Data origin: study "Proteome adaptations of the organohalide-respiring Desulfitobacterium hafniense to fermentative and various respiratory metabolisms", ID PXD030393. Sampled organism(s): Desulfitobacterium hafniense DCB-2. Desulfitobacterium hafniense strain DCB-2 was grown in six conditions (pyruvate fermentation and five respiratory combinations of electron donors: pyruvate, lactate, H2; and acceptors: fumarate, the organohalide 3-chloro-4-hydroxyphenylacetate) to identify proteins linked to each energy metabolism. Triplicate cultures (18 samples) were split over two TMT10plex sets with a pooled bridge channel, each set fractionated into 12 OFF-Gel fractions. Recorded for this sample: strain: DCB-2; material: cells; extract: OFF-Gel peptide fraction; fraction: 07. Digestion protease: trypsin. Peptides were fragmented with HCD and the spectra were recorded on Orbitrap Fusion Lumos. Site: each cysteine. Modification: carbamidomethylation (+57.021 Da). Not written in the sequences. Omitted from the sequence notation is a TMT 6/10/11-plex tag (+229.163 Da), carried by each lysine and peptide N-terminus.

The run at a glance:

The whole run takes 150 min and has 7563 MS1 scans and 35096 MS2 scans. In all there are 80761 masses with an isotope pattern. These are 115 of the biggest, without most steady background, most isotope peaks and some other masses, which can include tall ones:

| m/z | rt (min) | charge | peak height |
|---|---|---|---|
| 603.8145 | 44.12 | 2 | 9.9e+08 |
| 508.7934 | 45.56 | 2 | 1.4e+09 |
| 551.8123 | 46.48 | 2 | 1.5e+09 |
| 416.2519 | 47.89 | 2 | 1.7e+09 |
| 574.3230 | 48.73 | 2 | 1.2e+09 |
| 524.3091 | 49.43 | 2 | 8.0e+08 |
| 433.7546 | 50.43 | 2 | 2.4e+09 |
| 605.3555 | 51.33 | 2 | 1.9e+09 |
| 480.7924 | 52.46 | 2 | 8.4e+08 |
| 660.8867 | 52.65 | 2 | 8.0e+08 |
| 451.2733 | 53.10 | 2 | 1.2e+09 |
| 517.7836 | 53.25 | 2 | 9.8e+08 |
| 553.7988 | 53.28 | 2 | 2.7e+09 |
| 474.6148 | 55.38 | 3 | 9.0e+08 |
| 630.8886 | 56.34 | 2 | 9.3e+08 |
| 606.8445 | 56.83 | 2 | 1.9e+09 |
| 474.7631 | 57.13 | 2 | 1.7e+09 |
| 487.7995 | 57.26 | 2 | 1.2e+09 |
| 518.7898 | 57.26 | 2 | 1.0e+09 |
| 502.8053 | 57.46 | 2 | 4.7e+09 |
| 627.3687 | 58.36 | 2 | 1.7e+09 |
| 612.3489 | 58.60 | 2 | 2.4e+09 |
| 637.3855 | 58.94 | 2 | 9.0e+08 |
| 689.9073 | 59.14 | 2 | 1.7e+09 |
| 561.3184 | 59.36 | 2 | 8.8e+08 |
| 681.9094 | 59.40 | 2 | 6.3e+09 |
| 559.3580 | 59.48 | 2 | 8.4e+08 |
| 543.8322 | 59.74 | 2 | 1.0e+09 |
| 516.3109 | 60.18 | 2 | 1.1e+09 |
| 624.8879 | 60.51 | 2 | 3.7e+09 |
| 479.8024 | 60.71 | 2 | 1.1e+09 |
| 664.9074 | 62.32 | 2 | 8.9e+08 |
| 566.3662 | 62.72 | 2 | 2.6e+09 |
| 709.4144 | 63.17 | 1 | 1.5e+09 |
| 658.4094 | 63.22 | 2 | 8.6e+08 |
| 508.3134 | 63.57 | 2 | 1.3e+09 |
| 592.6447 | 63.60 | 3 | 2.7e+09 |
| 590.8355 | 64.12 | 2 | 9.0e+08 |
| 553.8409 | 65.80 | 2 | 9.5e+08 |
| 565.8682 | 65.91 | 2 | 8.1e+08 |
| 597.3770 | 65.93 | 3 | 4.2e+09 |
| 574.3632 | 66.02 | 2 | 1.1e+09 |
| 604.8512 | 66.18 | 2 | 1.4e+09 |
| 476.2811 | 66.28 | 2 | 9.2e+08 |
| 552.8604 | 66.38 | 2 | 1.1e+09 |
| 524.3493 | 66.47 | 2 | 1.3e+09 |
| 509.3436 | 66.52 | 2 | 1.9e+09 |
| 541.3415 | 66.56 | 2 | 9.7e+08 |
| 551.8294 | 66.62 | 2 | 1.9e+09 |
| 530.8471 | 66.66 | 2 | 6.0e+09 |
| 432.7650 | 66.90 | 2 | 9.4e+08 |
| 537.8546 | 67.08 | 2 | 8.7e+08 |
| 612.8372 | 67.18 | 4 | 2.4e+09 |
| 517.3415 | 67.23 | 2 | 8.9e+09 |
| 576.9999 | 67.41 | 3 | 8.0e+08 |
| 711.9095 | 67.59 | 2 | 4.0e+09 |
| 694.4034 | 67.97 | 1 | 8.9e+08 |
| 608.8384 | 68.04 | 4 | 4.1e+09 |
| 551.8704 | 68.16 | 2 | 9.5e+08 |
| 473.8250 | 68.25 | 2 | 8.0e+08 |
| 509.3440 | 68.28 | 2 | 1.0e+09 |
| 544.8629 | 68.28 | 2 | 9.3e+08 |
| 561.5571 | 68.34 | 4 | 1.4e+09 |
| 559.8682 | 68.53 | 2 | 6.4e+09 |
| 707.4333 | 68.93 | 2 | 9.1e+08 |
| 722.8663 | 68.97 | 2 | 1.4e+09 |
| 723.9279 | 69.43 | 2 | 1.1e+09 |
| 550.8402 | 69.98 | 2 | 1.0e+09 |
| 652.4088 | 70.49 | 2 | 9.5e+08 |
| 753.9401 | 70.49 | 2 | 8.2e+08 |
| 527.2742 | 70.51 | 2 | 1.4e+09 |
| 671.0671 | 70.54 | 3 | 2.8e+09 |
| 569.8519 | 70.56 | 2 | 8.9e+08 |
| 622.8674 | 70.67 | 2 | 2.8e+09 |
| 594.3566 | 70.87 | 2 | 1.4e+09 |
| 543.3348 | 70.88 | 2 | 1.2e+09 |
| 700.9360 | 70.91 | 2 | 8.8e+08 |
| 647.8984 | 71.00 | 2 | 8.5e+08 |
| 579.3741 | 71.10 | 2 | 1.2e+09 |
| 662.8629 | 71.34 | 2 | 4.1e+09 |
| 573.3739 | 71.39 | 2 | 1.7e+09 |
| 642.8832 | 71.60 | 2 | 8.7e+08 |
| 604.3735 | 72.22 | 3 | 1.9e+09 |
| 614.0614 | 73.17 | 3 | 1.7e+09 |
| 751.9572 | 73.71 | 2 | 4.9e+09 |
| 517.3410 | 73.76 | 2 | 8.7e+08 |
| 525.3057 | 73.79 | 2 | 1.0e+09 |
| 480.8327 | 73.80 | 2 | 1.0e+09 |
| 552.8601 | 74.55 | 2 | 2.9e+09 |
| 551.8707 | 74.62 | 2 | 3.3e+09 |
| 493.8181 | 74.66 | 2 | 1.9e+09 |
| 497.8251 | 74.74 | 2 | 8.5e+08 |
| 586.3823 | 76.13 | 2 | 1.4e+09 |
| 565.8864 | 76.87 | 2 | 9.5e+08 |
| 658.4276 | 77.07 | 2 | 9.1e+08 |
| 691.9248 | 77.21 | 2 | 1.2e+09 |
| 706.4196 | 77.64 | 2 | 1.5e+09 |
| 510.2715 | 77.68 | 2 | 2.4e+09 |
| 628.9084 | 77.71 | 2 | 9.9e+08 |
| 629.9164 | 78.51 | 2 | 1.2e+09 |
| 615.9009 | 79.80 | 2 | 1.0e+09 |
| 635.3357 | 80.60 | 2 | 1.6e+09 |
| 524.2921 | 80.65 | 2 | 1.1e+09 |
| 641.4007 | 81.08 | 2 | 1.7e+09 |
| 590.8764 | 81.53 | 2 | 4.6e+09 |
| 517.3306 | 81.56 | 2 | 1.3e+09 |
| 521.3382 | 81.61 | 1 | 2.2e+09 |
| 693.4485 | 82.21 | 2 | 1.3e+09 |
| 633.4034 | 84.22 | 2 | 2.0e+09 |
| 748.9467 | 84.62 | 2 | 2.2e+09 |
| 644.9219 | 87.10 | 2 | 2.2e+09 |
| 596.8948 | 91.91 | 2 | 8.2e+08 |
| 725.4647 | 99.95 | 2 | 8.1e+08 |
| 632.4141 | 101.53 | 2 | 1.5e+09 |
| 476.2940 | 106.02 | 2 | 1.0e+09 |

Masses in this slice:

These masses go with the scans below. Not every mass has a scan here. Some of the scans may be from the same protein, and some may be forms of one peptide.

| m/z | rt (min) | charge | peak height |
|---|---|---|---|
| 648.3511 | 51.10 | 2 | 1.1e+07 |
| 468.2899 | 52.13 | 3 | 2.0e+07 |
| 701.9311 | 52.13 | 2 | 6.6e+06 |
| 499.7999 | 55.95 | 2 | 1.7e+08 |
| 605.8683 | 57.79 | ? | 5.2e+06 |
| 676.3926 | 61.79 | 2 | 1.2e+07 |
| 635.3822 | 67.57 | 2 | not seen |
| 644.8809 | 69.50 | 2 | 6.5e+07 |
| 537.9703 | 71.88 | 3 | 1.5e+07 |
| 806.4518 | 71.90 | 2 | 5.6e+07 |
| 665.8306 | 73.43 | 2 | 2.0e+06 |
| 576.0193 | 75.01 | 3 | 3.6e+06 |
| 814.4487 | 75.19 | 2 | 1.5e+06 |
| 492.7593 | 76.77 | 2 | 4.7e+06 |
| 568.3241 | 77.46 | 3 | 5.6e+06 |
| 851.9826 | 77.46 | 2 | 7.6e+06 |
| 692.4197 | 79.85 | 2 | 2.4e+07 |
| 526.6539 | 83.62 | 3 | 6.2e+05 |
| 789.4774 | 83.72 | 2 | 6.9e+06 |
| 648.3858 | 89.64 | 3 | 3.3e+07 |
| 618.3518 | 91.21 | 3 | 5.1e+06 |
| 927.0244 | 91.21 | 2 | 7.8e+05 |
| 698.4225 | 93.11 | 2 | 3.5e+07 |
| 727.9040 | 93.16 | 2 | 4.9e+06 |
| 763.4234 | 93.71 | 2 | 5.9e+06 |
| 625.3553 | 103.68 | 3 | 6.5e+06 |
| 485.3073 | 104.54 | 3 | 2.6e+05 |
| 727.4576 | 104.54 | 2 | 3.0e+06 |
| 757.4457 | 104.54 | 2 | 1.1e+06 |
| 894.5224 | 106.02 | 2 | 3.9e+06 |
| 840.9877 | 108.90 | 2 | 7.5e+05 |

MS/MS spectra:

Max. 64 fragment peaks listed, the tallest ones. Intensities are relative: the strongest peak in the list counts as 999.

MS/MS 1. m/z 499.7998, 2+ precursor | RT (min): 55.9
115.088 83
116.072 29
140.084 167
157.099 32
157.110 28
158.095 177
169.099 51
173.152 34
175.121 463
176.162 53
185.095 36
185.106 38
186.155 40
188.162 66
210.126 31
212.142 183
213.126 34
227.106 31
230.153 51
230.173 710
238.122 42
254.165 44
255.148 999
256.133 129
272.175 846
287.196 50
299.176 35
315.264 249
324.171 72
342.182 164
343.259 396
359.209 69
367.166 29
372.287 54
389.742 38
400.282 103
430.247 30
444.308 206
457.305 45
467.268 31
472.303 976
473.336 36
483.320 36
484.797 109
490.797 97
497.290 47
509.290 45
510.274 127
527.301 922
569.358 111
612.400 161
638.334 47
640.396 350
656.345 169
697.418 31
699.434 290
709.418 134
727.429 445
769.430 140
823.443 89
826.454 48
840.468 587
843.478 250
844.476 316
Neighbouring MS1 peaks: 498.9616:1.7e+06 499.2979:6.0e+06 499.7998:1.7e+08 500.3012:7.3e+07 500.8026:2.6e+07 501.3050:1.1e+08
Peaks accounted for:
175.121  y1+ +R
272.175  y2+ +P
359.209  y3+ +S
430.247  y4+ +A
527.301  y5+ +P
656.345  y6+ +E
343.259  b1+ +L
472.303  b2+ +E
569.358  b3+ +P
640.396  b4+ +A
727.429  b5+ +S
157.110  y1-H2O+
158.095  y1-NH3+
254.165  y2-H2O+
255.148  y2-NH3+
342.182  y3-NH3+
509.290  y5-H2O+
510.274  y5-NH3+
638.334  y6-H2O+
709.418  b5-H2O+
315.264  a1+
444.308  a2+
612.400  a4+
699.434  a5+
490.797  precursor-H2O++
157.099  internal SP-CO
169.099  internal PA
185.095  internal SP
227.106  internal EP
238.122  internal PAS-H2O
256.133  internal PAS
230.173  whole tag
Candidate peptides:
1. LEPASPR, probability 99%

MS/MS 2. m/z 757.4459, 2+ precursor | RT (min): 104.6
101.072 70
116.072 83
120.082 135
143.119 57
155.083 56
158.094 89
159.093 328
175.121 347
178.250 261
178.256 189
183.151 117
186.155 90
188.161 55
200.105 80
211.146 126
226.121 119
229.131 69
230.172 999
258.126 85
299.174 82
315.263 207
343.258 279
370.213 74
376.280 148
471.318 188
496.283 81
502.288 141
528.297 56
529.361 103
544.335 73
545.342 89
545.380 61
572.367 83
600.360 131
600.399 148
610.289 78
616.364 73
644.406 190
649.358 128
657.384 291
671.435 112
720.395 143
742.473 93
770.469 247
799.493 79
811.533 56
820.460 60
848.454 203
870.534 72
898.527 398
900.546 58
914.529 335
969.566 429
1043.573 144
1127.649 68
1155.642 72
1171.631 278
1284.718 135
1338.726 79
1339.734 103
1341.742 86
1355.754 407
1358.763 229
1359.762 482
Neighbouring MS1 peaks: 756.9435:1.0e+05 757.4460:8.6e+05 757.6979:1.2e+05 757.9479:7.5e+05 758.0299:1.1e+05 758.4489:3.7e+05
Peaks accounted for:
175.121  y1+ +R
616.364  y5+
914.529  y8+ +GIQ
1043.573  y9+ +E
1171.631  y10+ +Q
343.258  b1+ +L
471.318  b2+ +Q
600.360  b3+ +E
657.384  b4+ +G
770.469  b5+ +I
898.527  b6+ +Q
969.566  b7+ +A
1155.642  b8+ +W
158.094  y1-NH3+
229.131  y2-NH3+
528.297  y4-NH3+
315.263  a1+
572.367  a3+
742.473  a5+
870.534  a6+
1127.649  a8+
299.174  internal GIQ
370.213  internal GIQA
101.072  imm Q
159.093  imm W
230.172  whole tag
Candidate peptides:
1. LQEGIQAWLAR, probability 99%

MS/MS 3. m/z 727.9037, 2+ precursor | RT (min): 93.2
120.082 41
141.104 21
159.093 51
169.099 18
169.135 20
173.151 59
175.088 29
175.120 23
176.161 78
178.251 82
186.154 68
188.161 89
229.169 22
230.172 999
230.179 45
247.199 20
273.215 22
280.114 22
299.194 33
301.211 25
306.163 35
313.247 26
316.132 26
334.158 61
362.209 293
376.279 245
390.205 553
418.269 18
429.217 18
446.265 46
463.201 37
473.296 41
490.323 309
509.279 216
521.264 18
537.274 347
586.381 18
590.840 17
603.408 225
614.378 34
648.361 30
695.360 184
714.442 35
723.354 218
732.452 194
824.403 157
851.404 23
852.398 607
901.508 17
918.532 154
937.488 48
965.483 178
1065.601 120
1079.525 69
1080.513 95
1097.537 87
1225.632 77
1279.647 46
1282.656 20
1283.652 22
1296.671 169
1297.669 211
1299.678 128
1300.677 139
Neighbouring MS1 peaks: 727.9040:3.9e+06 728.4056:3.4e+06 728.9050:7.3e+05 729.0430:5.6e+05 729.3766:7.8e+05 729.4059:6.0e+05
Peaks accounted for:
376.279  y1+ +K
490.323  y2+ +N
603.408  y3+ +I
732.452  y4+ +E
918.532  y5+ +W
1065.601  y6+ +F
390.205  b1+ +C
537.274  b2+ +F
723.354  b3+ +W
852.398  b4+ +E
965.483  b5+ +I
1079.525  b6+ +N
473.296  y2-NH3+
586.381  y3-NH3+
714.442  y4-H2O+
901.508  y5-NH3+
362.209  a1+
509.279  a2+
695.360  a3+
824.403  a4+
937.488  a5+
306.163  internal FW-CO
316.132  internal WE
334.158  internal FW
429.217  internal WEI
463.201  internal FWE
120.082  imm F
159.093  imm W
230.172  whole tag
Candidate peptides:
1. CFWEINK, probability 99%

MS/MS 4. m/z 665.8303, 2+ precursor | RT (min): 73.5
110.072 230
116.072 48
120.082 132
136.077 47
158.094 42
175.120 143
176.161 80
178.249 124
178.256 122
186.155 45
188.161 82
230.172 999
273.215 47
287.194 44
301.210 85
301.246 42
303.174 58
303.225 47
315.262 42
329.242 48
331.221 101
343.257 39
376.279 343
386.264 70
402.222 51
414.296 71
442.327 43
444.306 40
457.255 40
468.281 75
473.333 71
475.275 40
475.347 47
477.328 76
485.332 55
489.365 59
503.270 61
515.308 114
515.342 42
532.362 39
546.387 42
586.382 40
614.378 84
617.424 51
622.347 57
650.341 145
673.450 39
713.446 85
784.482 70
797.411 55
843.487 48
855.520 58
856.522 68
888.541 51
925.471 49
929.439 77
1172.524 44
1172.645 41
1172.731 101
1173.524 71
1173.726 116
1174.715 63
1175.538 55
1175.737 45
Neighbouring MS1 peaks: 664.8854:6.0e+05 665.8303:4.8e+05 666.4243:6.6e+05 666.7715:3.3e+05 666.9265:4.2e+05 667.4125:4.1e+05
Peaks accounted for:
175.120  y1+ +R
929.439  y7+
287.194  b1+ +G
402.222  b2+ +D
503.270  b3+ +T
650.341  b4+ +F
797.411  b5+ +F
925.471  b6+ +Q
158.094  y1-NH3+
475.275  a3+
622.347  a4+
120.082  imm F
230.172  whole tag
Candidate peptides:
1. GDTFFQACR, probability 99%

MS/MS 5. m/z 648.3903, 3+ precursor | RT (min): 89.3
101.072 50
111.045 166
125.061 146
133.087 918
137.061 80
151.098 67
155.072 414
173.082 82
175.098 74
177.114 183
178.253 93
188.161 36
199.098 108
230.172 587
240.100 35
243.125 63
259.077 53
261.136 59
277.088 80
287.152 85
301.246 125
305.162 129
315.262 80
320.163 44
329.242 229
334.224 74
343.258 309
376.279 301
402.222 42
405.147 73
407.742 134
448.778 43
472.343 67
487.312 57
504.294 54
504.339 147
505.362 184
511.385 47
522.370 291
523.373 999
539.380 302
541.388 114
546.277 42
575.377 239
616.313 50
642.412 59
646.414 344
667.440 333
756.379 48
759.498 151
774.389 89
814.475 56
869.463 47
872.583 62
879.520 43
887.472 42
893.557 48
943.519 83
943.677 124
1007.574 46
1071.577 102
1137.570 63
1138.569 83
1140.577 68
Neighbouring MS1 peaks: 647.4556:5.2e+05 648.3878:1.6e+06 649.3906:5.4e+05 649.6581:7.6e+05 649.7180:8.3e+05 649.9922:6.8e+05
Peaks accounted for:
376.279  y1+ +K
504.339  y2+ +Q
575.377  y3+ +A
646.414  y4+ +A
759.498  y5+ +I
872.583  y6+ +L
343.258  b1+ +I
539.380  b3+ +PV
667.440  b4+ +Q
814.475  b5+ +M[+15.9949]
943.519  b6+ +E
1071.577  b7+ +Q
487.312  y2-NH3+
879.520  b6-CH4SO+
315.262  a1+
511.385  a3+
405.147  internal QM[+15.9949]E
101.072  imm Q
230.172  whole tag
Candidate peptides:
1. IPVQM[+15.9949]EQLIAAQK, probability 99%

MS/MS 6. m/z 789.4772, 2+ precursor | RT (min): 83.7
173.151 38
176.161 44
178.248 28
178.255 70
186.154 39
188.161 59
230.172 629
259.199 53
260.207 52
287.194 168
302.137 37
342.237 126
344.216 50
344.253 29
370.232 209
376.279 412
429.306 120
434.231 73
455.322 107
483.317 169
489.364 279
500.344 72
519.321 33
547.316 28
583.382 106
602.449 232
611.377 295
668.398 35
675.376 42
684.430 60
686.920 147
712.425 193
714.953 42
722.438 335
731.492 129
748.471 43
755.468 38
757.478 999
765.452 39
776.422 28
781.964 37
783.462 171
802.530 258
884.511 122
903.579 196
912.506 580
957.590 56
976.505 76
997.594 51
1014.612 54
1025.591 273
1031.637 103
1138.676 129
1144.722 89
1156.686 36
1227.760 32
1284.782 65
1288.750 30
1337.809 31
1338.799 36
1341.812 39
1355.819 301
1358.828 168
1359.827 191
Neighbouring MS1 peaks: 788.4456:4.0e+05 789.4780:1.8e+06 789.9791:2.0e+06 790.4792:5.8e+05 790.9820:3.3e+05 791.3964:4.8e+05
Peaks accounted for:
376.279  y1+ +K
489.364  y2+ +L
602.449  y3+ +I
731.492  y4+ +E
802.530  y5+ +A
903.579  y6+ +T
1031.637  y7+ +Q
1144.722  y8+ +L
287.194  b1+ +G
434.231  b2+ +M[+15.9949]
547.316  b3+ +L
675.376  b4+ +Q
776.422  b5+ +T
976.505  b7+ +AE
1014.612  y7-NH3+
1227.760  y9-CH4SO+
370.232  b2-CH4SO+
483.317  b3-CH4SO+
611.377  b4-CH4SO+
712.425  b5-CH4SO+
783.462  b6-CH4SO+
912.506  b7-CH4SO+
1025.591  b8-CH4SO+
1138.676  b9-CH4SO+
259.199  a1+
519.321  a3+
757.478  precursor-CH4SO++
302.137  internal TAE
230.172  whole tag
Candidate peptides:
1. GM[+15.9949]LQTAEILK, probability 99%

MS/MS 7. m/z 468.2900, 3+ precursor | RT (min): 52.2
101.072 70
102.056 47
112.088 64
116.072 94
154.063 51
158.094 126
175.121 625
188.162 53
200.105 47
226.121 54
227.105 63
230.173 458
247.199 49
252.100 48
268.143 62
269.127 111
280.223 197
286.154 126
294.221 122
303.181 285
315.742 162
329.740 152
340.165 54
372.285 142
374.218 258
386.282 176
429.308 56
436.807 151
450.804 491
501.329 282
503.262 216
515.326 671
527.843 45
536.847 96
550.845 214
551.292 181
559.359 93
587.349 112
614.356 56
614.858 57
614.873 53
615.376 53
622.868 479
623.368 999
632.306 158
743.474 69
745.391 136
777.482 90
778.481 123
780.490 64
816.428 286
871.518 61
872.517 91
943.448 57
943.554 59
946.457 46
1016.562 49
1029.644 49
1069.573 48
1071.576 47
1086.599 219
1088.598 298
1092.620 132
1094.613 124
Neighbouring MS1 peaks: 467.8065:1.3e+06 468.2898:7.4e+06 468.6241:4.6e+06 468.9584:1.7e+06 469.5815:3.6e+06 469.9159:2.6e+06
Peaks accounted for:
175.121  y1+ +R
303.181  y2+ +Q
374.218  y3+ +A
503.262  y4+ +E
632.306  y5+ +E
745.391  y6+ +L
816.428  y7+ +A
294.221  b1++ +K
329.740  b2++ +A
386.282  b3++ +L
450.804  b4++ +E
1029.644  b5+ +E
515.326  b5++
550.845  b6++ +A
614.873  b7++ +Q
158.094  y1-NH3+
286.154  y2-NH3+
200.105  internal AQ
101.072  imm Q
102.056  imm E
112.088  imm R-NH3
230.173  whole tag
615.376  b7++ isotope
Candidate peptides:
1. KALEEAQR, probability 99%

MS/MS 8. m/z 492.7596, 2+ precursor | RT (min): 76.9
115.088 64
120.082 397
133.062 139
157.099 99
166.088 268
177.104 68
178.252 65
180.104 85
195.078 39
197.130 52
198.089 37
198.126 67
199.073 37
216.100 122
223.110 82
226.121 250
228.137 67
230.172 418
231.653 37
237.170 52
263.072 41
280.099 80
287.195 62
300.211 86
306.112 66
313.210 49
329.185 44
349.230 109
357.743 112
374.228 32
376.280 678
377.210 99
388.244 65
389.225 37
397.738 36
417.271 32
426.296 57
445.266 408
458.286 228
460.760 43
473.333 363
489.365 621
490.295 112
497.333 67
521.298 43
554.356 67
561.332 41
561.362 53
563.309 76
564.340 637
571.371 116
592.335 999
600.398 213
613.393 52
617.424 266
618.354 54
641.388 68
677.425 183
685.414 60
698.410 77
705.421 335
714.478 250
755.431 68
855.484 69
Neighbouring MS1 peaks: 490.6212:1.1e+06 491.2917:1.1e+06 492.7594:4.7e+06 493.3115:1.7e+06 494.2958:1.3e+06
Peaks accounted for: no ion series assigned
Candidate peptides: none found

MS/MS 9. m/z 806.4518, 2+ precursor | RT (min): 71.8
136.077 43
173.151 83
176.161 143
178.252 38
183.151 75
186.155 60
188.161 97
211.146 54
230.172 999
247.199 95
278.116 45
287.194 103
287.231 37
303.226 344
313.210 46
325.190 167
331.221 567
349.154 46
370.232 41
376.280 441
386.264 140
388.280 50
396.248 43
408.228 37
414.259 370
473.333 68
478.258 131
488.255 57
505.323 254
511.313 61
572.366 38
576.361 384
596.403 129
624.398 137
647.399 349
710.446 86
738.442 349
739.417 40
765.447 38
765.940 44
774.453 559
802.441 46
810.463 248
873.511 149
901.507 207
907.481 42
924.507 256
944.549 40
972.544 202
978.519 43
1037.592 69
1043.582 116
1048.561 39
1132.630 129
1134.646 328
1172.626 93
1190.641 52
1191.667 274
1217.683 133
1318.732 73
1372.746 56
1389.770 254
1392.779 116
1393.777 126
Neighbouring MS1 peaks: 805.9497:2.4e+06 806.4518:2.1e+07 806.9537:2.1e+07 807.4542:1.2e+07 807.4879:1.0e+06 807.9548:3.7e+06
Peaks accounted for:
376.280  y1+ +K
505.323  y2+ +E
576.361  y3+ +A
647.399  y4+ +A
810.463  y5+ +Y
924.507  y6+ +N
1037.592  y7+ +L
1134.646  y8+ +P
331.221  b1+ +T
478.258  b2+ +M[+15.9949]
802.441  b5+ +PLN
907.481  y6-NH3+
1217.683  y9-CH4SO+
414.259  b2-CH4SO+
511.313  b3-CH4SO+
624.398  b4-CH4SO+
738.442  b5-CH4SO+
901.507  b6-CH4SO+
972.544  b7-CH4SO+
1043.582  b8-CH4SO+
1172.626  b9-CH4SO+
303.226  a1+
774.453  precursor-CH4SO++
325.190  internal PLN
349.154  internal NYA
488.255  internal PLNY
136.077  imm Y
230.172  whole tag
Candidate peptides:
1. TM[+15.9949]PLNYAAEK, probability 99%

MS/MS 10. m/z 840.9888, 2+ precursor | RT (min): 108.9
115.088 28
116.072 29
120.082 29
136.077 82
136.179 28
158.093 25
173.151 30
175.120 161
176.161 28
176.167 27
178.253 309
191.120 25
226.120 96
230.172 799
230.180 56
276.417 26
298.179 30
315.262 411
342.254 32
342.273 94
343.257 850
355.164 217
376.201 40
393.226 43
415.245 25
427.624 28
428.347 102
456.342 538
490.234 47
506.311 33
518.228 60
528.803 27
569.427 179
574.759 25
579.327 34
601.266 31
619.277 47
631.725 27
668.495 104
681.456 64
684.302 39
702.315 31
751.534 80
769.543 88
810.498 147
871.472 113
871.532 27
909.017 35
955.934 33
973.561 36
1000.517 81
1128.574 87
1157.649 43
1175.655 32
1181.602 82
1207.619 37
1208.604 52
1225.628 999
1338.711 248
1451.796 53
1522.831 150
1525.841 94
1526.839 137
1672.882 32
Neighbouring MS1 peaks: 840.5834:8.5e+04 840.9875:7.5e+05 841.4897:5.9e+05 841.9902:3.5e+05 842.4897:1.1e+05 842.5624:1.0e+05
Peaks accounted for:
175.120  y1+ +R
393.226  y3+ +FA
506.311  y4+ +L
871.472  y7+ +YTT
1000.517  y8+ +E
1128.574  y9+ +Q
1225.628  y10+ +P
1338.711  y11+ +I
343.257  b1+ +I
456.342  b2+ +I
681.456  b4+ +PQ
810.498  b5+ +E
973.561  b6+ +Y
1175.655  b8+ +TT
158.093  y1-NH3+
376.201  y3-NH3+
1207.619  y10-H2O+
1208.604  y10-NH3+
1157.649  b8-H2O+
315.262  a1+
428.347  a2+
226.120  internal PQ
355.164  internal PQE
518.228  internal PQEY
619.277  internal PQEYT
120.082  imm F
136.077  imm Y
230.172  whole tag
Candidate peptides:
1. IIPQEYTTLFAR, probability 99%

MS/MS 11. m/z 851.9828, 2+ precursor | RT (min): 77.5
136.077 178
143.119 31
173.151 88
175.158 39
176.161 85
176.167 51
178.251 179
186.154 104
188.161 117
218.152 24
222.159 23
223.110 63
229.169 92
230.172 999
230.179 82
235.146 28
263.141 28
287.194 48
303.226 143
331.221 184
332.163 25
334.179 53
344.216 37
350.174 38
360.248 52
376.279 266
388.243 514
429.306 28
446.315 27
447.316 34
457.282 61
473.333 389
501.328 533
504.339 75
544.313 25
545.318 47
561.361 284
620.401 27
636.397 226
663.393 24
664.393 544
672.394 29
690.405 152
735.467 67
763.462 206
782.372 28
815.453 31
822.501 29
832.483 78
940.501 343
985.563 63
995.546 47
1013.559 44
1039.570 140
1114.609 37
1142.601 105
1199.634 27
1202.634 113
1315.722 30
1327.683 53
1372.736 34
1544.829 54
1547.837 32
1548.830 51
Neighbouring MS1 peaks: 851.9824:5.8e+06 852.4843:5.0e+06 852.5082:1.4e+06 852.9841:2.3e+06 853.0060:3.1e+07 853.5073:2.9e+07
Peaks accounted for:
376.279  y1+ +K
504.339  y2+ +Q
561.361  y3+ +G
690.405  y4+ +E
940.501  y6+ +SY
1039.570  y7+ +V
1202.634  y8+ +Y
1315.722  y9+ +I
1372.736  y10+ +G
331.221  b1+ +T
388.243  b2+ +G
501.328  b3+ +I
664.393  b4+ +Y
763.462  b5+ +V
1013.559  b7+ +SY
1142.601  b8+ +E
1199.634  b9+ +G
1327.683  b10+ +Q
672.394  y4-H2O+
832.483  b6-H2O+
995.546  b7-H2O+
303.226  a1+
360.248  a2+
473.333  a3+
636.397  a4+
735.467  a5+
985.563  a7+
1114.609  a8+
235.146  internal YV-CO
263.141  internal YV
332.163  internal YVS-H2O
334.179  internal GIY
350.174  internal YVS
136.077  imm Y
230.172  whole tag
Candidate peptides:
1. TGIYVSYEGQK, probability 99%

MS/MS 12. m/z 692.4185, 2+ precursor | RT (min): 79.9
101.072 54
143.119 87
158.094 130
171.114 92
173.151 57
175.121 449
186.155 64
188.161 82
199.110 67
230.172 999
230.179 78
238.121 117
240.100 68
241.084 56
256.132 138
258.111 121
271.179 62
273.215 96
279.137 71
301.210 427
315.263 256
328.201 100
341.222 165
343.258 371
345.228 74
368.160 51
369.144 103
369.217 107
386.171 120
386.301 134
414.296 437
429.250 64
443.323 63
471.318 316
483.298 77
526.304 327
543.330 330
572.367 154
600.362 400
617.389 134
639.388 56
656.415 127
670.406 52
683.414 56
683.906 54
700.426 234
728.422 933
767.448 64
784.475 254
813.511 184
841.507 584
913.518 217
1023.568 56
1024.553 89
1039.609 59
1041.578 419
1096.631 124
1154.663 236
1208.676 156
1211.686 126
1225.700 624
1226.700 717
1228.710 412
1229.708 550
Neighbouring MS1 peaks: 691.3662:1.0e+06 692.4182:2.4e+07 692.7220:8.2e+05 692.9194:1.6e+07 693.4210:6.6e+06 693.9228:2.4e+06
Peaks accounted for:
175.121  y1+ +R
345.228  y3+ +GI
543.330  y5+ +PT
656.415  y6+ +L
784.475  y7+ +Q
913.518  y8+ +E
1041.578  y9+ +Q
343.258  b1+ +L
471.318  b2+ +Q
600.362  b3+ +E
728.422  b4+ +Q
841.507  b5+ +L
1039.609  b7+ +PT
1096.631  b8+ +G
158.094  y1-NH3+
271.179  y2-NH3+
328.201  y3-NH3+
429.250  y4-NH3+
526.304  y5-NH3+
639.388  y6-NH3+
767.448  y7-NH3+
1023.568  y9-H2O+
1024.553  y9-NH3+
315.263  a1+
443.323  a2+
572.367  a3+
700.426  a4+
813.511  a5+
683.414  precursor-H2O++
683.906  precursor-NH3++
143.119  internal GI-CO
171.114  internal GI
199.110  internal PT
238.121  internal PTG-H2O
240.100  internal QE-H2O
256.132  internal PTG
258.111  internal QE
368.160  internal QEQ-H2O
369.217  internal LPTG
386.171  internal QEQ
101.072  imm Q
230.172  whole tag
Candidate peptides:
1. LQEQLPTGIR, probability 99%

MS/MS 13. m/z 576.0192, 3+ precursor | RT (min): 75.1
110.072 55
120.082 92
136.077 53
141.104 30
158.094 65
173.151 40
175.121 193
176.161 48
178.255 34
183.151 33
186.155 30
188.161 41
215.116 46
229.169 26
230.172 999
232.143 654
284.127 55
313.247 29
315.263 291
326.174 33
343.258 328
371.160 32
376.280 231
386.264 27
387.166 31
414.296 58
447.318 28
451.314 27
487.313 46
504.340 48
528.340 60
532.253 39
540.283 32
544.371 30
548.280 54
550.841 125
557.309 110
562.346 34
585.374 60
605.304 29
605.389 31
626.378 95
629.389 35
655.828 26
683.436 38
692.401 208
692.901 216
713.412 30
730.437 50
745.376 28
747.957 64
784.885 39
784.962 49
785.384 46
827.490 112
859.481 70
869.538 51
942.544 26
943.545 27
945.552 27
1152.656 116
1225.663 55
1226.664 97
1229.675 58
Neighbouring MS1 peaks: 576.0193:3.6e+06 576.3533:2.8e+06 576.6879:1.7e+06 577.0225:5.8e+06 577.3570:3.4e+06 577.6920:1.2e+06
Peaks accounted for:
175.121  y1+ +R
232.143  y2+ +G
557.309  y5+ +PLD
550.841  y8++ +SVK
692.401  y11++ +PAD
343.258  b1+ +I
626.378  b4+ +PAD
713.412  b5+ +S
585.374  b7++ +VK
747.957  b10++ +PLD
158.094  y1-NH3+
215.116  y2-NH3+
540.283  y5-NH3+
315.263  a1+
284.127  internal PAD
326.174  internal PLD
371.160  internal PADS
544.371  internal SVK
683.436  internal KPLD
827.490  internal PADSVK
230.172  whole tag
692.901  y11++ isotope
Candidate peptides:
1. IPADSVKPLDGR, probability 99%

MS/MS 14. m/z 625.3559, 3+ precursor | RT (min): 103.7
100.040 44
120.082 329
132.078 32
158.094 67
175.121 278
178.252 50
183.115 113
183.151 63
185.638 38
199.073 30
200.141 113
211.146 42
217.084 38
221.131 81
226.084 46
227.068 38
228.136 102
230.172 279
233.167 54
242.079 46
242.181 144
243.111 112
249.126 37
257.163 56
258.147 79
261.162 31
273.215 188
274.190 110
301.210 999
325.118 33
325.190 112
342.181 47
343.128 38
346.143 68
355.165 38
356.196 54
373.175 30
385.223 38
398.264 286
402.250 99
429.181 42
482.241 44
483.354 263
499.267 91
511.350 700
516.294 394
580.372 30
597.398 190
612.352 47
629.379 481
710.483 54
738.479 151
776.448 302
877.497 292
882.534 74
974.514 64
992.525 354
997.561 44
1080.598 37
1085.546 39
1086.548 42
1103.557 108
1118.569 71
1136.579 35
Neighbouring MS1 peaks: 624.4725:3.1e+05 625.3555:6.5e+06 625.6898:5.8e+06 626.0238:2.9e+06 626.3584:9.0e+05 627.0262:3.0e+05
Peaks accounted for: no ion series assigned
Candidate peptides: no peptide assigned

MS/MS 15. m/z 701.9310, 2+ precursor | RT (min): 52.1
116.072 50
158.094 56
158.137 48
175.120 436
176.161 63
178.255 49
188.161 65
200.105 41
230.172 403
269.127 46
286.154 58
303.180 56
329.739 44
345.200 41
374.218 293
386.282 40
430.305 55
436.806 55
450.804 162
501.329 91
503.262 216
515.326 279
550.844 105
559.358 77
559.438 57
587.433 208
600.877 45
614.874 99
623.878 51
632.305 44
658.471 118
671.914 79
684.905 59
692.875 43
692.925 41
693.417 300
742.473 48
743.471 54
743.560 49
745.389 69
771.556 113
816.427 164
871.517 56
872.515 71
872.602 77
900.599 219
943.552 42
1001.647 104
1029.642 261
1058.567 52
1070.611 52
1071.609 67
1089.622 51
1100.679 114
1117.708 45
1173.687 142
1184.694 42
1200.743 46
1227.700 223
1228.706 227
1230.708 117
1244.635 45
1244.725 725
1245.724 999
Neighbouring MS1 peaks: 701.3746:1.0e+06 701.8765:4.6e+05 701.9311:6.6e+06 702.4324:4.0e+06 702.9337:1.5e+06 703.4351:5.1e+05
Same neutral mass as scan 7, in a different charge state and at about the same time. The peaks in common include scan 7's b7++, y1+, y2+, y3+, y4+, y5+, y6+ and y7+.
Peaks accounted for:
175.120  y1+ +R
303.180  y2+ +Q
374.218  y3+ +A
503.262  y4+ +E
632.305  y5+ +E
745.389  y6+ +L
816.427  y7+ +A
587.433  b1+ +K
658.471  b2+ +A
771.556  b3+ +L
900.599  b4+ +E
450.804  b4++
1029.642  b5+ +E
515.326  b5++
1100.679  b6+ +A
550.844  b6++
614.874  b7++ +Q
158.094  y1-NH3+
286.154  y2-NH3+
559.438  a1+
743.560  a3+
872.602  a4+
1001.647  a5+
692.925  precursor-H2O++
693.417  precursor-NH3++
200.105  internal AQ
230.172  whole tag
Candidate peptides:
1. KALEEAQR, probability 99%

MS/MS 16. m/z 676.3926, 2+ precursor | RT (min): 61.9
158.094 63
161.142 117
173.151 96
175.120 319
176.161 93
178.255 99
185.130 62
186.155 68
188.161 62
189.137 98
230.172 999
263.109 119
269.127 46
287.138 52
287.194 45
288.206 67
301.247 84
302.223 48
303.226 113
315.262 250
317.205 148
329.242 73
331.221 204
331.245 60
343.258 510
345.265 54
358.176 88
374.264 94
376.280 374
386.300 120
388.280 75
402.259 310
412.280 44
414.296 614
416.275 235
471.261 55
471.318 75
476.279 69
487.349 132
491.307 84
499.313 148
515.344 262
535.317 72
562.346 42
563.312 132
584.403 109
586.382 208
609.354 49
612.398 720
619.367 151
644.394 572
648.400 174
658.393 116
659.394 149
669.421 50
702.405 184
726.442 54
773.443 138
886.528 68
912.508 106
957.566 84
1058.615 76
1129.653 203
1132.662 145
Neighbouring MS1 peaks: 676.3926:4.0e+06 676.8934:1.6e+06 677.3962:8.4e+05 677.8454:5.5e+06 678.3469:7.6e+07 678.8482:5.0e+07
Peaks accounted for:
376.280  y1+ +K
491.307  y2+ +D
562.346  y3+ +A
619.367  y4+ +G
331.221  b1+ +T
402.259  b2+ +A
515.344  b3+ +L
586.382  b4+ +A
702.405  y5-CH4SO+
773.443  y6-CH4SO+
886.528  y7-CH4SO+
957.566  y8-CH4SO+
669.421  b5-CH4SO+
726.442  b6-CH4SO+
912.508  b8-CH4SO+
303.226  a1+
374.264  a2+
487.349  a3+
644.394  precursor-CH4SO++
230.172  whole tag
Candidate peptides:
1. TALAM[+15.9949]GADK, probability 99%

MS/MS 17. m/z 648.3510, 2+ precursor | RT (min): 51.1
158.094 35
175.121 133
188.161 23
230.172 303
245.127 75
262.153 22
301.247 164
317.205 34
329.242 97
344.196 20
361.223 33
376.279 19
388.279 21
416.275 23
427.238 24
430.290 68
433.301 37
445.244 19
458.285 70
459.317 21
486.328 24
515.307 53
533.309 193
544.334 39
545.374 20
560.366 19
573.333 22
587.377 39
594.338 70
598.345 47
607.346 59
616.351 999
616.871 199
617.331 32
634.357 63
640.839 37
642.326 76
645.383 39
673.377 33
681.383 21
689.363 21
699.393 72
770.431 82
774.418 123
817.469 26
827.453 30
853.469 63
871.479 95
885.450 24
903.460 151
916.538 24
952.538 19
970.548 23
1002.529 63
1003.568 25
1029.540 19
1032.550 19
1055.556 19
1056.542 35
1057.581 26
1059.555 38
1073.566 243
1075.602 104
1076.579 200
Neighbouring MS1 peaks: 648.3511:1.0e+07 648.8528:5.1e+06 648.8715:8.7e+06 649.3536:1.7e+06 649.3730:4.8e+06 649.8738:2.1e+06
Peaks accounted for:
175.121  y1+ +R
262.153  y2+ +S
361.223  y3+ +V
533.309  y5+ +AT
634.357  y6+ +T
329.242  b1+ +V
458.285  b2+ +E
515.307  b3+ +G
158.094  y1-NH3+
245.127  y2-NH3+
344.196  y3-NH3+
445.244  y4-NH3+
616.351  y6-H2O+
617.331  y6-NH3+
774.418  y8-CH4SO+
903.460  y9-CH4SO+
598.345  b4-CH4SO+
699.393  b5-CH4SO+
770.431  b6-CH4SO+
871.479  b7-CH4SO+
970.548  b8-CH4SO+
1057.581  b9-CH4SO+
301.247  a1+
430.290  a2+
230.172  whole tag
Candidate peptides:
1. VEGM[+15.9949]TATVSR, probability 99%

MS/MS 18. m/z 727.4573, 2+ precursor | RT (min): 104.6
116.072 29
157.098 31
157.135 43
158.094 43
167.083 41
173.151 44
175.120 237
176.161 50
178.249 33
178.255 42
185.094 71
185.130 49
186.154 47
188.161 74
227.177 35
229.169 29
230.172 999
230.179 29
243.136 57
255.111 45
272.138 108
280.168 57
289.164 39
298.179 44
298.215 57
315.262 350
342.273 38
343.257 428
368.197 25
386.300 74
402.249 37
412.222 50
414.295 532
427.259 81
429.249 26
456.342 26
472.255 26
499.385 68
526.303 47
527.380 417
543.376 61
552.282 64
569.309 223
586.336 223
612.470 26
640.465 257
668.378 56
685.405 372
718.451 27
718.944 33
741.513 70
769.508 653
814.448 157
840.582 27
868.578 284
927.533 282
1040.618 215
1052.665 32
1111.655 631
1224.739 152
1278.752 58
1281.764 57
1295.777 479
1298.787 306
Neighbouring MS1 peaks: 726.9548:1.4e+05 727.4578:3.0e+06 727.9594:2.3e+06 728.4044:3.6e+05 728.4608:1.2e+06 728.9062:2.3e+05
Peaks accounted for:
175.120  y1+ +R
289.164  y2+ +N
402.249  y3+ +L
586.336  y5+ +PS
685.405  y6+ +V
814.448  y7+ +E
927.533  y8+ +I
1040.618  y9+ +I
1111.655  y10+ +A
343.257  b1+ +I
414.295  b2+ +A
527.380  b3+ +I
640.465  b4+ +I
769.508  b5+ +E
868.578  b6+ +V
1052.665  b8+ +PS
158.094  y1-NH3+
272.138  y2-NH3+
472.255  y4-NH3+
569.309  y5-NH3+
668.378  y6-NH3+
315.262  a1+
386.300  a2+
499.385  a3+
612.470  a4+
741.513  a5+
840.582  a6+
718.451  precursor-H2O++
718.944  precursor-NH3++
157.098  internal PS-CO
157.135  internal AI-CO
167.083  internal PS-H2O
185.094  internal PS
185.130  internal AI
227.177  internal II
243.136  internal IE
280.168  internal PSL-H2O
298.179  internal PSL
298.215  internal AII
412.222  internal PSLN
427.259  internal AIIE
230.172  whole tag
Candidate peptides:
1. IAIIEVPSLNR, probability 99%

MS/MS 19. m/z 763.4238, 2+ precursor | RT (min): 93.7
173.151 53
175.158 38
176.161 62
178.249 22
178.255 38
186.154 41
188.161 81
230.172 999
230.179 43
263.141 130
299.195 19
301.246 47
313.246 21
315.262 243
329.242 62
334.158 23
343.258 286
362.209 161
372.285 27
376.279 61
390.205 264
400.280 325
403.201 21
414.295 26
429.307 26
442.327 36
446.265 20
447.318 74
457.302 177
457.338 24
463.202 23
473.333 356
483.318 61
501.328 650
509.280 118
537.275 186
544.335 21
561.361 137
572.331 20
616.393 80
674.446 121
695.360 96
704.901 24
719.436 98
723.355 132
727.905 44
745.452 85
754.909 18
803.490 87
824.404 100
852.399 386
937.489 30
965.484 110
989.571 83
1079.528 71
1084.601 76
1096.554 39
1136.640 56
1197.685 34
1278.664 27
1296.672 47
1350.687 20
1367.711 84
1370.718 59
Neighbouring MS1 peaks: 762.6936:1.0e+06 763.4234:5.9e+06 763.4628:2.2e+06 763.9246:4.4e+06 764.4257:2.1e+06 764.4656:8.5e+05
Compared with scan 3, this peptide measures about 71.04 Da heavier. Recurring here: that scan's b1+, b2+, b3+, b4+, b5+ and b6+. Moved by the same mass: scan 3's y1+ to 447.318 (y2+ here), y2+ to 561.361 (y3+ here), y3+ to 674.446 (y4+ here), y4+ to 803.490 (y5+ here), y5+ to 989.571 (y6+ here).
Peaks accounted for:
447.318  y2+ +KA
561.361  y3+ +N
674.446  y4+ +I
803.490  y5+ +E
989.571  y6+ +W
1136.640  y7+ +F
390.205  b1+ +C
537.275  b2+ +F
723.355  b3+ +W
852.399  b4+ +E
965.484  b5+ +I
1079.528  b6+ +N
429.307  y2-H2O+
544.335  y3-NH3+
362.209  a1+
509.280  a2+
695.360  a3+
824.404  a4+
937.489  a5+
754.909  precursor-NH3++
463.202  internal FWE
230.172  whole tag
Candidate peptides:
1. CFWEINKA, probability 99%

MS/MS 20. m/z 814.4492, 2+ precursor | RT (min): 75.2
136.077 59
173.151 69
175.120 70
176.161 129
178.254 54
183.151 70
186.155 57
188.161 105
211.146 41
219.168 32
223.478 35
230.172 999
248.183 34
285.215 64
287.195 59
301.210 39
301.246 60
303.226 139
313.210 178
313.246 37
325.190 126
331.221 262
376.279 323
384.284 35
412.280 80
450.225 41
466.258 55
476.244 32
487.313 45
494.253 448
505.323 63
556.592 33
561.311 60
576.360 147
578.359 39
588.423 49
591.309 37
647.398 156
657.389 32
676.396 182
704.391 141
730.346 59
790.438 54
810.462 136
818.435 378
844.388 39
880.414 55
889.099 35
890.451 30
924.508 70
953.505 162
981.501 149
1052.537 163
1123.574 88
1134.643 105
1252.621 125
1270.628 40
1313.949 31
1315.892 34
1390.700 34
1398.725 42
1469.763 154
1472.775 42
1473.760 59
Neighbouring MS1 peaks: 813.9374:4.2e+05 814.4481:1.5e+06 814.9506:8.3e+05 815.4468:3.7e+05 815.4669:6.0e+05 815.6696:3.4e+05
Against scan 9, the neutral mass is about 15.99 Da heavier. Shared peaks include that scan's b1+, y1+, y2+, y3+, y4+, y5+, y6+ and y8+. Moved by the same mass: that scan's b2+ to 494.253, b5+ to 818.435.
Peaks accounted for:
376.279  y1+ +K
505.323  y2+ +E
576.360  y3+ +A
647.398  y4+ +A
810.462  y5+ +Y
924.508  y6+ +N
1134.643  y8+ +PL
331.221  b1+ +T
494.253  b2+ +M[+31.9898]
591.309  b3+ +P
704.391  b4+ +L
818.435  b5+ +N
981.501  b6+ +Y
1052.537  b7+ +A
1123.574  b8+ +A
1252.621  b9+ +E
487.313  y2-H2O+
476.244  b2-H2O+
303.226  a1+
466.258  a2+
676.396  a4+
790.438  a5+
953.505  a6+
183.151  internal PL-CO
211.146  internal PL
325.190  internal PLN
136.077  imm Y
230.172  whole tag
Candidate peptides:
1. TM[+31.9898]PLNYAAEK, probability 90%

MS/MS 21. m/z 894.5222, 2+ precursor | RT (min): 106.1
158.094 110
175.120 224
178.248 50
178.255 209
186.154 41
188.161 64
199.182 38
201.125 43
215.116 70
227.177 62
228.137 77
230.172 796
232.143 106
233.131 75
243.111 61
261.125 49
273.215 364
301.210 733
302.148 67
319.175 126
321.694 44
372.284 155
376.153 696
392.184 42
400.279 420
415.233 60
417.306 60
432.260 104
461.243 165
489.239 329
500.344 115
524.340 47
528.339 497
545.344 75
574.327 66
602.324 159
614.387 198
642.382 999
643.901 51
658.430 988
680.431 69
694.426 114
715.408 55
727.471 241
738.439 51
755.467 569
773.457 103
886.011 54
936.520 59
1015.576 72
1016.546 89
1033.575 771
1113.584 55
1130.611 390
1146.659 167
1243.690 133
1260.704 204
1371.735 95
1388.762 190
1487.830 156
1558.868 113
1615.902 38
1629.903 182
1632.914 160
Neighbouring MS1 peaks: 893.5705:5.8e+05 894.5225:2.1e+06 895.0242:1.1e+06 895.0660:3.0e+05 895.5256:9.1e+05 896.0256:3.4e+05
Peaks accounted for:
175.120  y1+ +R
232.143  y2+ +G
319.175  y3+ +S
432.260  y4+ +L
545.344  y5+ +I
658.430  y6+ +I
773.457  y7+ +D
936.520  y8+ +Y
1033.575  y9+ +P
1146.659  y10+ +I
1260.704  y11+ +N
1388.762  y12+ +Q
1487.830  y13+ +V
301.210  b1+ +A
400.279  b2+ +V
528.339  b3+ +Q
642.382  b4+ +N
755.467  b5+ +I
1015.576  b7+ +PY
1130.611  b8+ +D
1243.690  b9+ +I
158.094  y1-NH3+
215.116  y2-NH3+
302.148  y3-NH3+
415.233  y4-NH3+
1016.546  y9-NH3+
1371.735  y12-NH3+
738.439  b5-NH3+
1113.584  b8-NH3+
273.215  a1+
372.284  a2+
500.344  a3+
614.387  a4+
727.471  a5+
886.011  precursor-NH3++
199.182  internal II-CO
201.125  internal LS
227.177  internal II
228.137  internal VQ
233.131  internal PY-CO
243.111  internal QN
261.125  internal PY
376.153  internal PYD
392.184  internal YDI
489.239  internal IPYD
602.324  internal PYDII
715.408  internal PYDIIL
230.172  whole tag
Candidate peptides:
1. AVQNIPYDIILSGR, probability 99%

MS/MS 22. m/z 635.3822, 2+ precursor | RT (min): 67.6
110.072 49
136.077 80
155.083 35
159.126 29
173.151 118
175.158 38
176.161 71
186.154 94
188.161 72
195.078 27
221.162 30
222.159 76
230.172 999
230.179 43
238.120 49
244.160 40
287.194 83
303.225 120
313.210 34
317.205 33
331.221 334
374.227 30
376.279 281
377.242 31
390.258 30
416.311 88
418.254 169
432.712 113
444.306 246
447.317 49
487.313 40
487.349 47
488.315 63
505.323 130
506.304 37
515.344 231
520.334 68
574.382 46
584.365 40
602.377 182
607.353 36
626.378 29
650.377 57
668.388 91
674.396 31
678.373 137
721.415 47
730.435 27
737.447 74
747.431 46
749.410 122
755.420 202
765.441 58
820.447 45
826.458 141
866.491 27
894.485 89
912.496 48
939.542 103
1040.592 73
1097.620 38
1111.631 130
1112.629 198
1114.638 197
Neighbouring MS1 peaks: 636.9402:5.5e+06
Peaks accounted for:
376.279  y1+ +K
505.323  y2+ +E
668.388  y3+ +Y
755.420  y4+ +S
826.458  y5+ +A
939.542  y6+ +L
331.221  b1+ +T
444.306  b2+ +L
515.344  b3+ +A
602.377  b4+ +S
765.441  b5+ +Y
894.485  b6+ +E
487.313  y2-H2O+
650.377  y3-H2O+
584.365  b4-H2O+
747.431  b5-H2O+
303.225  a1+
416.311  a2+
487.349  a3+
574.382  a4+
737.447  a5+
866.491  a6+
626.378  precursor-H2O++
136.077  imm Y
230.172  whole tag
Candidate peptides:
1. TLASYEK, probability 99%

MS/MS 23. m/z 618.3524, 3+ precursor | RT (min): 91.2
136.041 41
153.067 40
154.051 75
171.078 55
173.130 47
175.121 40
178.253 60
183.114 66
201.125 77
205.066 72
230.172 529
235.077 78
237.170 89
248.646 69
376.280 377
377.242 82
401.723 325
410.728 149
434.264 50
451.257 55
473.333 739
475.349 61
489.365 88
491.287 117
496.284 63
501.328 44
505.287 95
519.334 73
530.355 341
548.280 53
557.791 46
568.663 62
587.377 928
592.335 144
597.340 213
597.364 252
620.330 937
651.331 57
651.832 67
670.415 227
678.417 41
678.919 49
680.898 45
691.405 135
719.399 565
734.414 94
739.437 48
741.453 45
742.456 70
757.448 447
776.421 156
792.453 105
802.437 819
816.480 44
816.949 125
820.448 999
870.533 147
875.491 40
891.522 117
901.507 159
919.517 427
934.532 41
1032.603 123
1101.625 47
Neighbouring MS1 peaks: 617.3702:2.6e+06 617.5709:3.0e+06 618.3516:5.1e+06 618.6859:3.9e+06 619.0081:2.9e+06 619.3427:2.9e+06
Peaks accounted for:
376.280  y1+ +K
473.333  y2+ +P
237.170  y2++
530.355  y3+ +G
587.377  y4+ +G
734.414  y5+ +M[+15.9949]
934.532  y7+ +LS
377.242  b1+ +F
434.264  b2+ +G
491.287  b3+ +G
620.330  b4+ +E
719.399  b5+ +V
820.448  b6+ +T
919.517  b7+ +V
1032.603  b8+ +L
670.415  y5-CH4SO+
757.448  y6-CH4SO+
870.533  y7-CH4SO+
802.437  b6-H2O+
901.507  b7-H2O+
1101.625  b9-H2O+
592.335  a4+
691.405  a5+
792.453  a6+
891.522  a7+
173.130  internal VT-CO
183.114  internal VT-H2O
201.125  internal VT
205.066  internal M[+15.9949]G
235.077  internal SM[+15.9949]
230.172  whole tag
Candidate peptides:
1. FGGEVTVLSM[+15.9949]GGPK, probability 99%

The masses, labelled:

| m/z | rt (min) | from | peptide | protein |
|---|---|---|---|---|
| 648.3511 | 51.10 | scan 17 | VEGM[+15.9949]TATVSR | Electron transfer flavoprotein subunit beta (B8FWN8) |
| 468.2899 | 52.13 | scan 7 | KALEEAQR | Precorrin-4 C11-methyltransferase (B8G236) |
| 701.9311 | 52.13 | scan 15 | KALEEAQR | Precorrin-4 C11-methyltransferase (B8G236) |
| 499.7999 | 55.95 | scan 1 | LEPASPR | Putative formate dehydrogenase formation protein FdhE (B8FUK3) |
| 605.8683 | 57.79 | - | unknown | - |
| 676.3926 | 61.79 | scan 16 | TALAM[+15.9949]GADK | Electron transfer flavoprotein subunit beta (B8FWN8) |
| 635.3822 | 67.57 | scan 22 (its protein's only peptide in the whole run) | TLASYEK | Metal dependent phosphohydrolase (B8FZG0) (rests on one peptide) |
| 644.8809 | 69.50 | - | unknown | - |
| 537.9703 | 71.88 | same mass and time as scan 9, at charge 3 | TM[+15.9949]PLNYAAEK | Putative formate dehydrogenase formation protein FdhE (B8FUK3) |
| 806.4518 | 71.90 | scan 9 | TM[+15.9949]PLNYAAEK | Putative formate dehydrogenase formation protein FdhE (B8FUK3) |
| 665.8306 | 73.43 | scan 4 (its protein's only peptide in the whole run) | GDTFFQACR | Class II aldolase/adducin family protein (B8FPK6) (rests on one peptide) |
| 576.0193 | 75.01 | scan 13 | IPADSVKPLDGR | Filamentation induced by cAMP protein Fic (B8FY50) |
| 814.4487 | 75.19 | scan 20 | TM[+31.9898]PLNYAAEK | Putative formate dehydrogenase formation protein FdhE (B8FUK3) |
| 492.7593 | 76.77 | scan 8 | unknown | - |
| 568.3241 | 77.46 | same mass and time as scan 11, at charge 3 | TGIYVSYEGQK | Radical sam protein, putative (B8FUS5) |
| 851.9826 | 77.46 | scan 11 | TGIYVSYEGQK | Radical sam protein, putative (B8FUS5) |
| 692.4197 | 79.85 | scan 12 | LQEQLPTGIR | Radical sam protein, putative (B8FUS5) |
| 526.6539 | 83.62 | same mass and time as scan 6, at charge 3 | GM[+15.9949]LQTAEILK | Phosphate butyryltransferase (B8FQA0) |
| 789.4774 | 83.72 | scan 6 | GM[+15.9949]LQTAEILK | Phosphate butyryltransferase (B8FQA0) |
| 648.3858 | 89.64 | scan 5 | IPVQM[+15.9949]EQLIAAQK | Filamentation induced by cAMP protein Fic (B8FY50) |
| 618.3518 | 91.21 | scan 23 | FGGEVTVLSM[+15.9949]GGPK | Electron transfer flavoprotein subunit beta (B8FWN8) |
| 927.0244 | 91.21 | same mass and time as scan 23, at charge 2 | FGGEVTVLSM[+15.9949]GGPK | Electron transfer flavoprotein subunit beta (B8FWN8) |
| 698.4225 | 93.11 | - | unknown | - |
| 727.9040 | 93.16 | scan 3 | CFWEINK | MarR family transcriptional regulator (B8FRC8) |
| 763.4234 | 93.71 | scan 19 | CFWEINKA | MarR family transcriptional regulator (B8FRC8) |
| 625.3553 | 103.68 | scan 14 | unknown | - |
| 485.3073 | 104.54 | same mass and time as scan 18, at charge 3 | IAIIEVPSLNR | Phosphate butyryltransferase (B8FQA0) |
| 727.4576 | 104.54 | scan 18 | IAIIEVPSLNR | Phosphate butyryltransferase (B8FQA0) |
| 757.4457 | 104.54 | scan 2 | LQEGIQAWLAR | Radical sam protein, putative (B8FUS5) |
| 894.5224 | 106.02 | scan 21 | AVQNIPYDIILSGR | Electron transfer flavoprotein subunit beta (B8FWN8) |
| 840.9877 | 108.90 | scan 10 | IIPQEYTTLFAR | Filamentation induced by cAMP protein Fic (B8FY50) |

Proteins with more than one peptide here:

- Scans 1, 9 and 20: 2 peptides of Putative formate dehydrogenase formation protein FdhE (Dhaf_4268, B8FUK3). These scans cover residues 46-52 and 224-233 of its 242 residues.
- Scans 2, 11 and 12: 3 peptides of Radical sam protein, putative (Dhaf_4340, B8FUS5). These scans cover residues 85-94, 132-142 and 217-227 of its 237 residues.
- Scans 3 and 19: 2 peptides of MarR family transcriptional regulator (Dhaf_2006, B8FRC8). These scans cover residues 53-60 of its 60 residues.
- Scans 5, 10 and 13: 3 peptides of Filamentation induced by cAMP protein Fic (Dhaf_0086, B8FY50). These scans cover residues 41-52, 58-69 and 199-211 of its 304 residues.
- Scans 6 and 18: 2 peptides of Phosphate butyryltransferase (Dhaf_3543, B8FQA0). These scans cover residues 94-103 and 121-131 of its 303 residues.
- Scans 16, 17, 21 and 23: 4 peptides of Electron transfer flavoprotein subunit beta (Dhaf_4535, B8FWN8). These scans cover residues 52-65, 72-80, 104-117 and 148-157 of its 260 residues.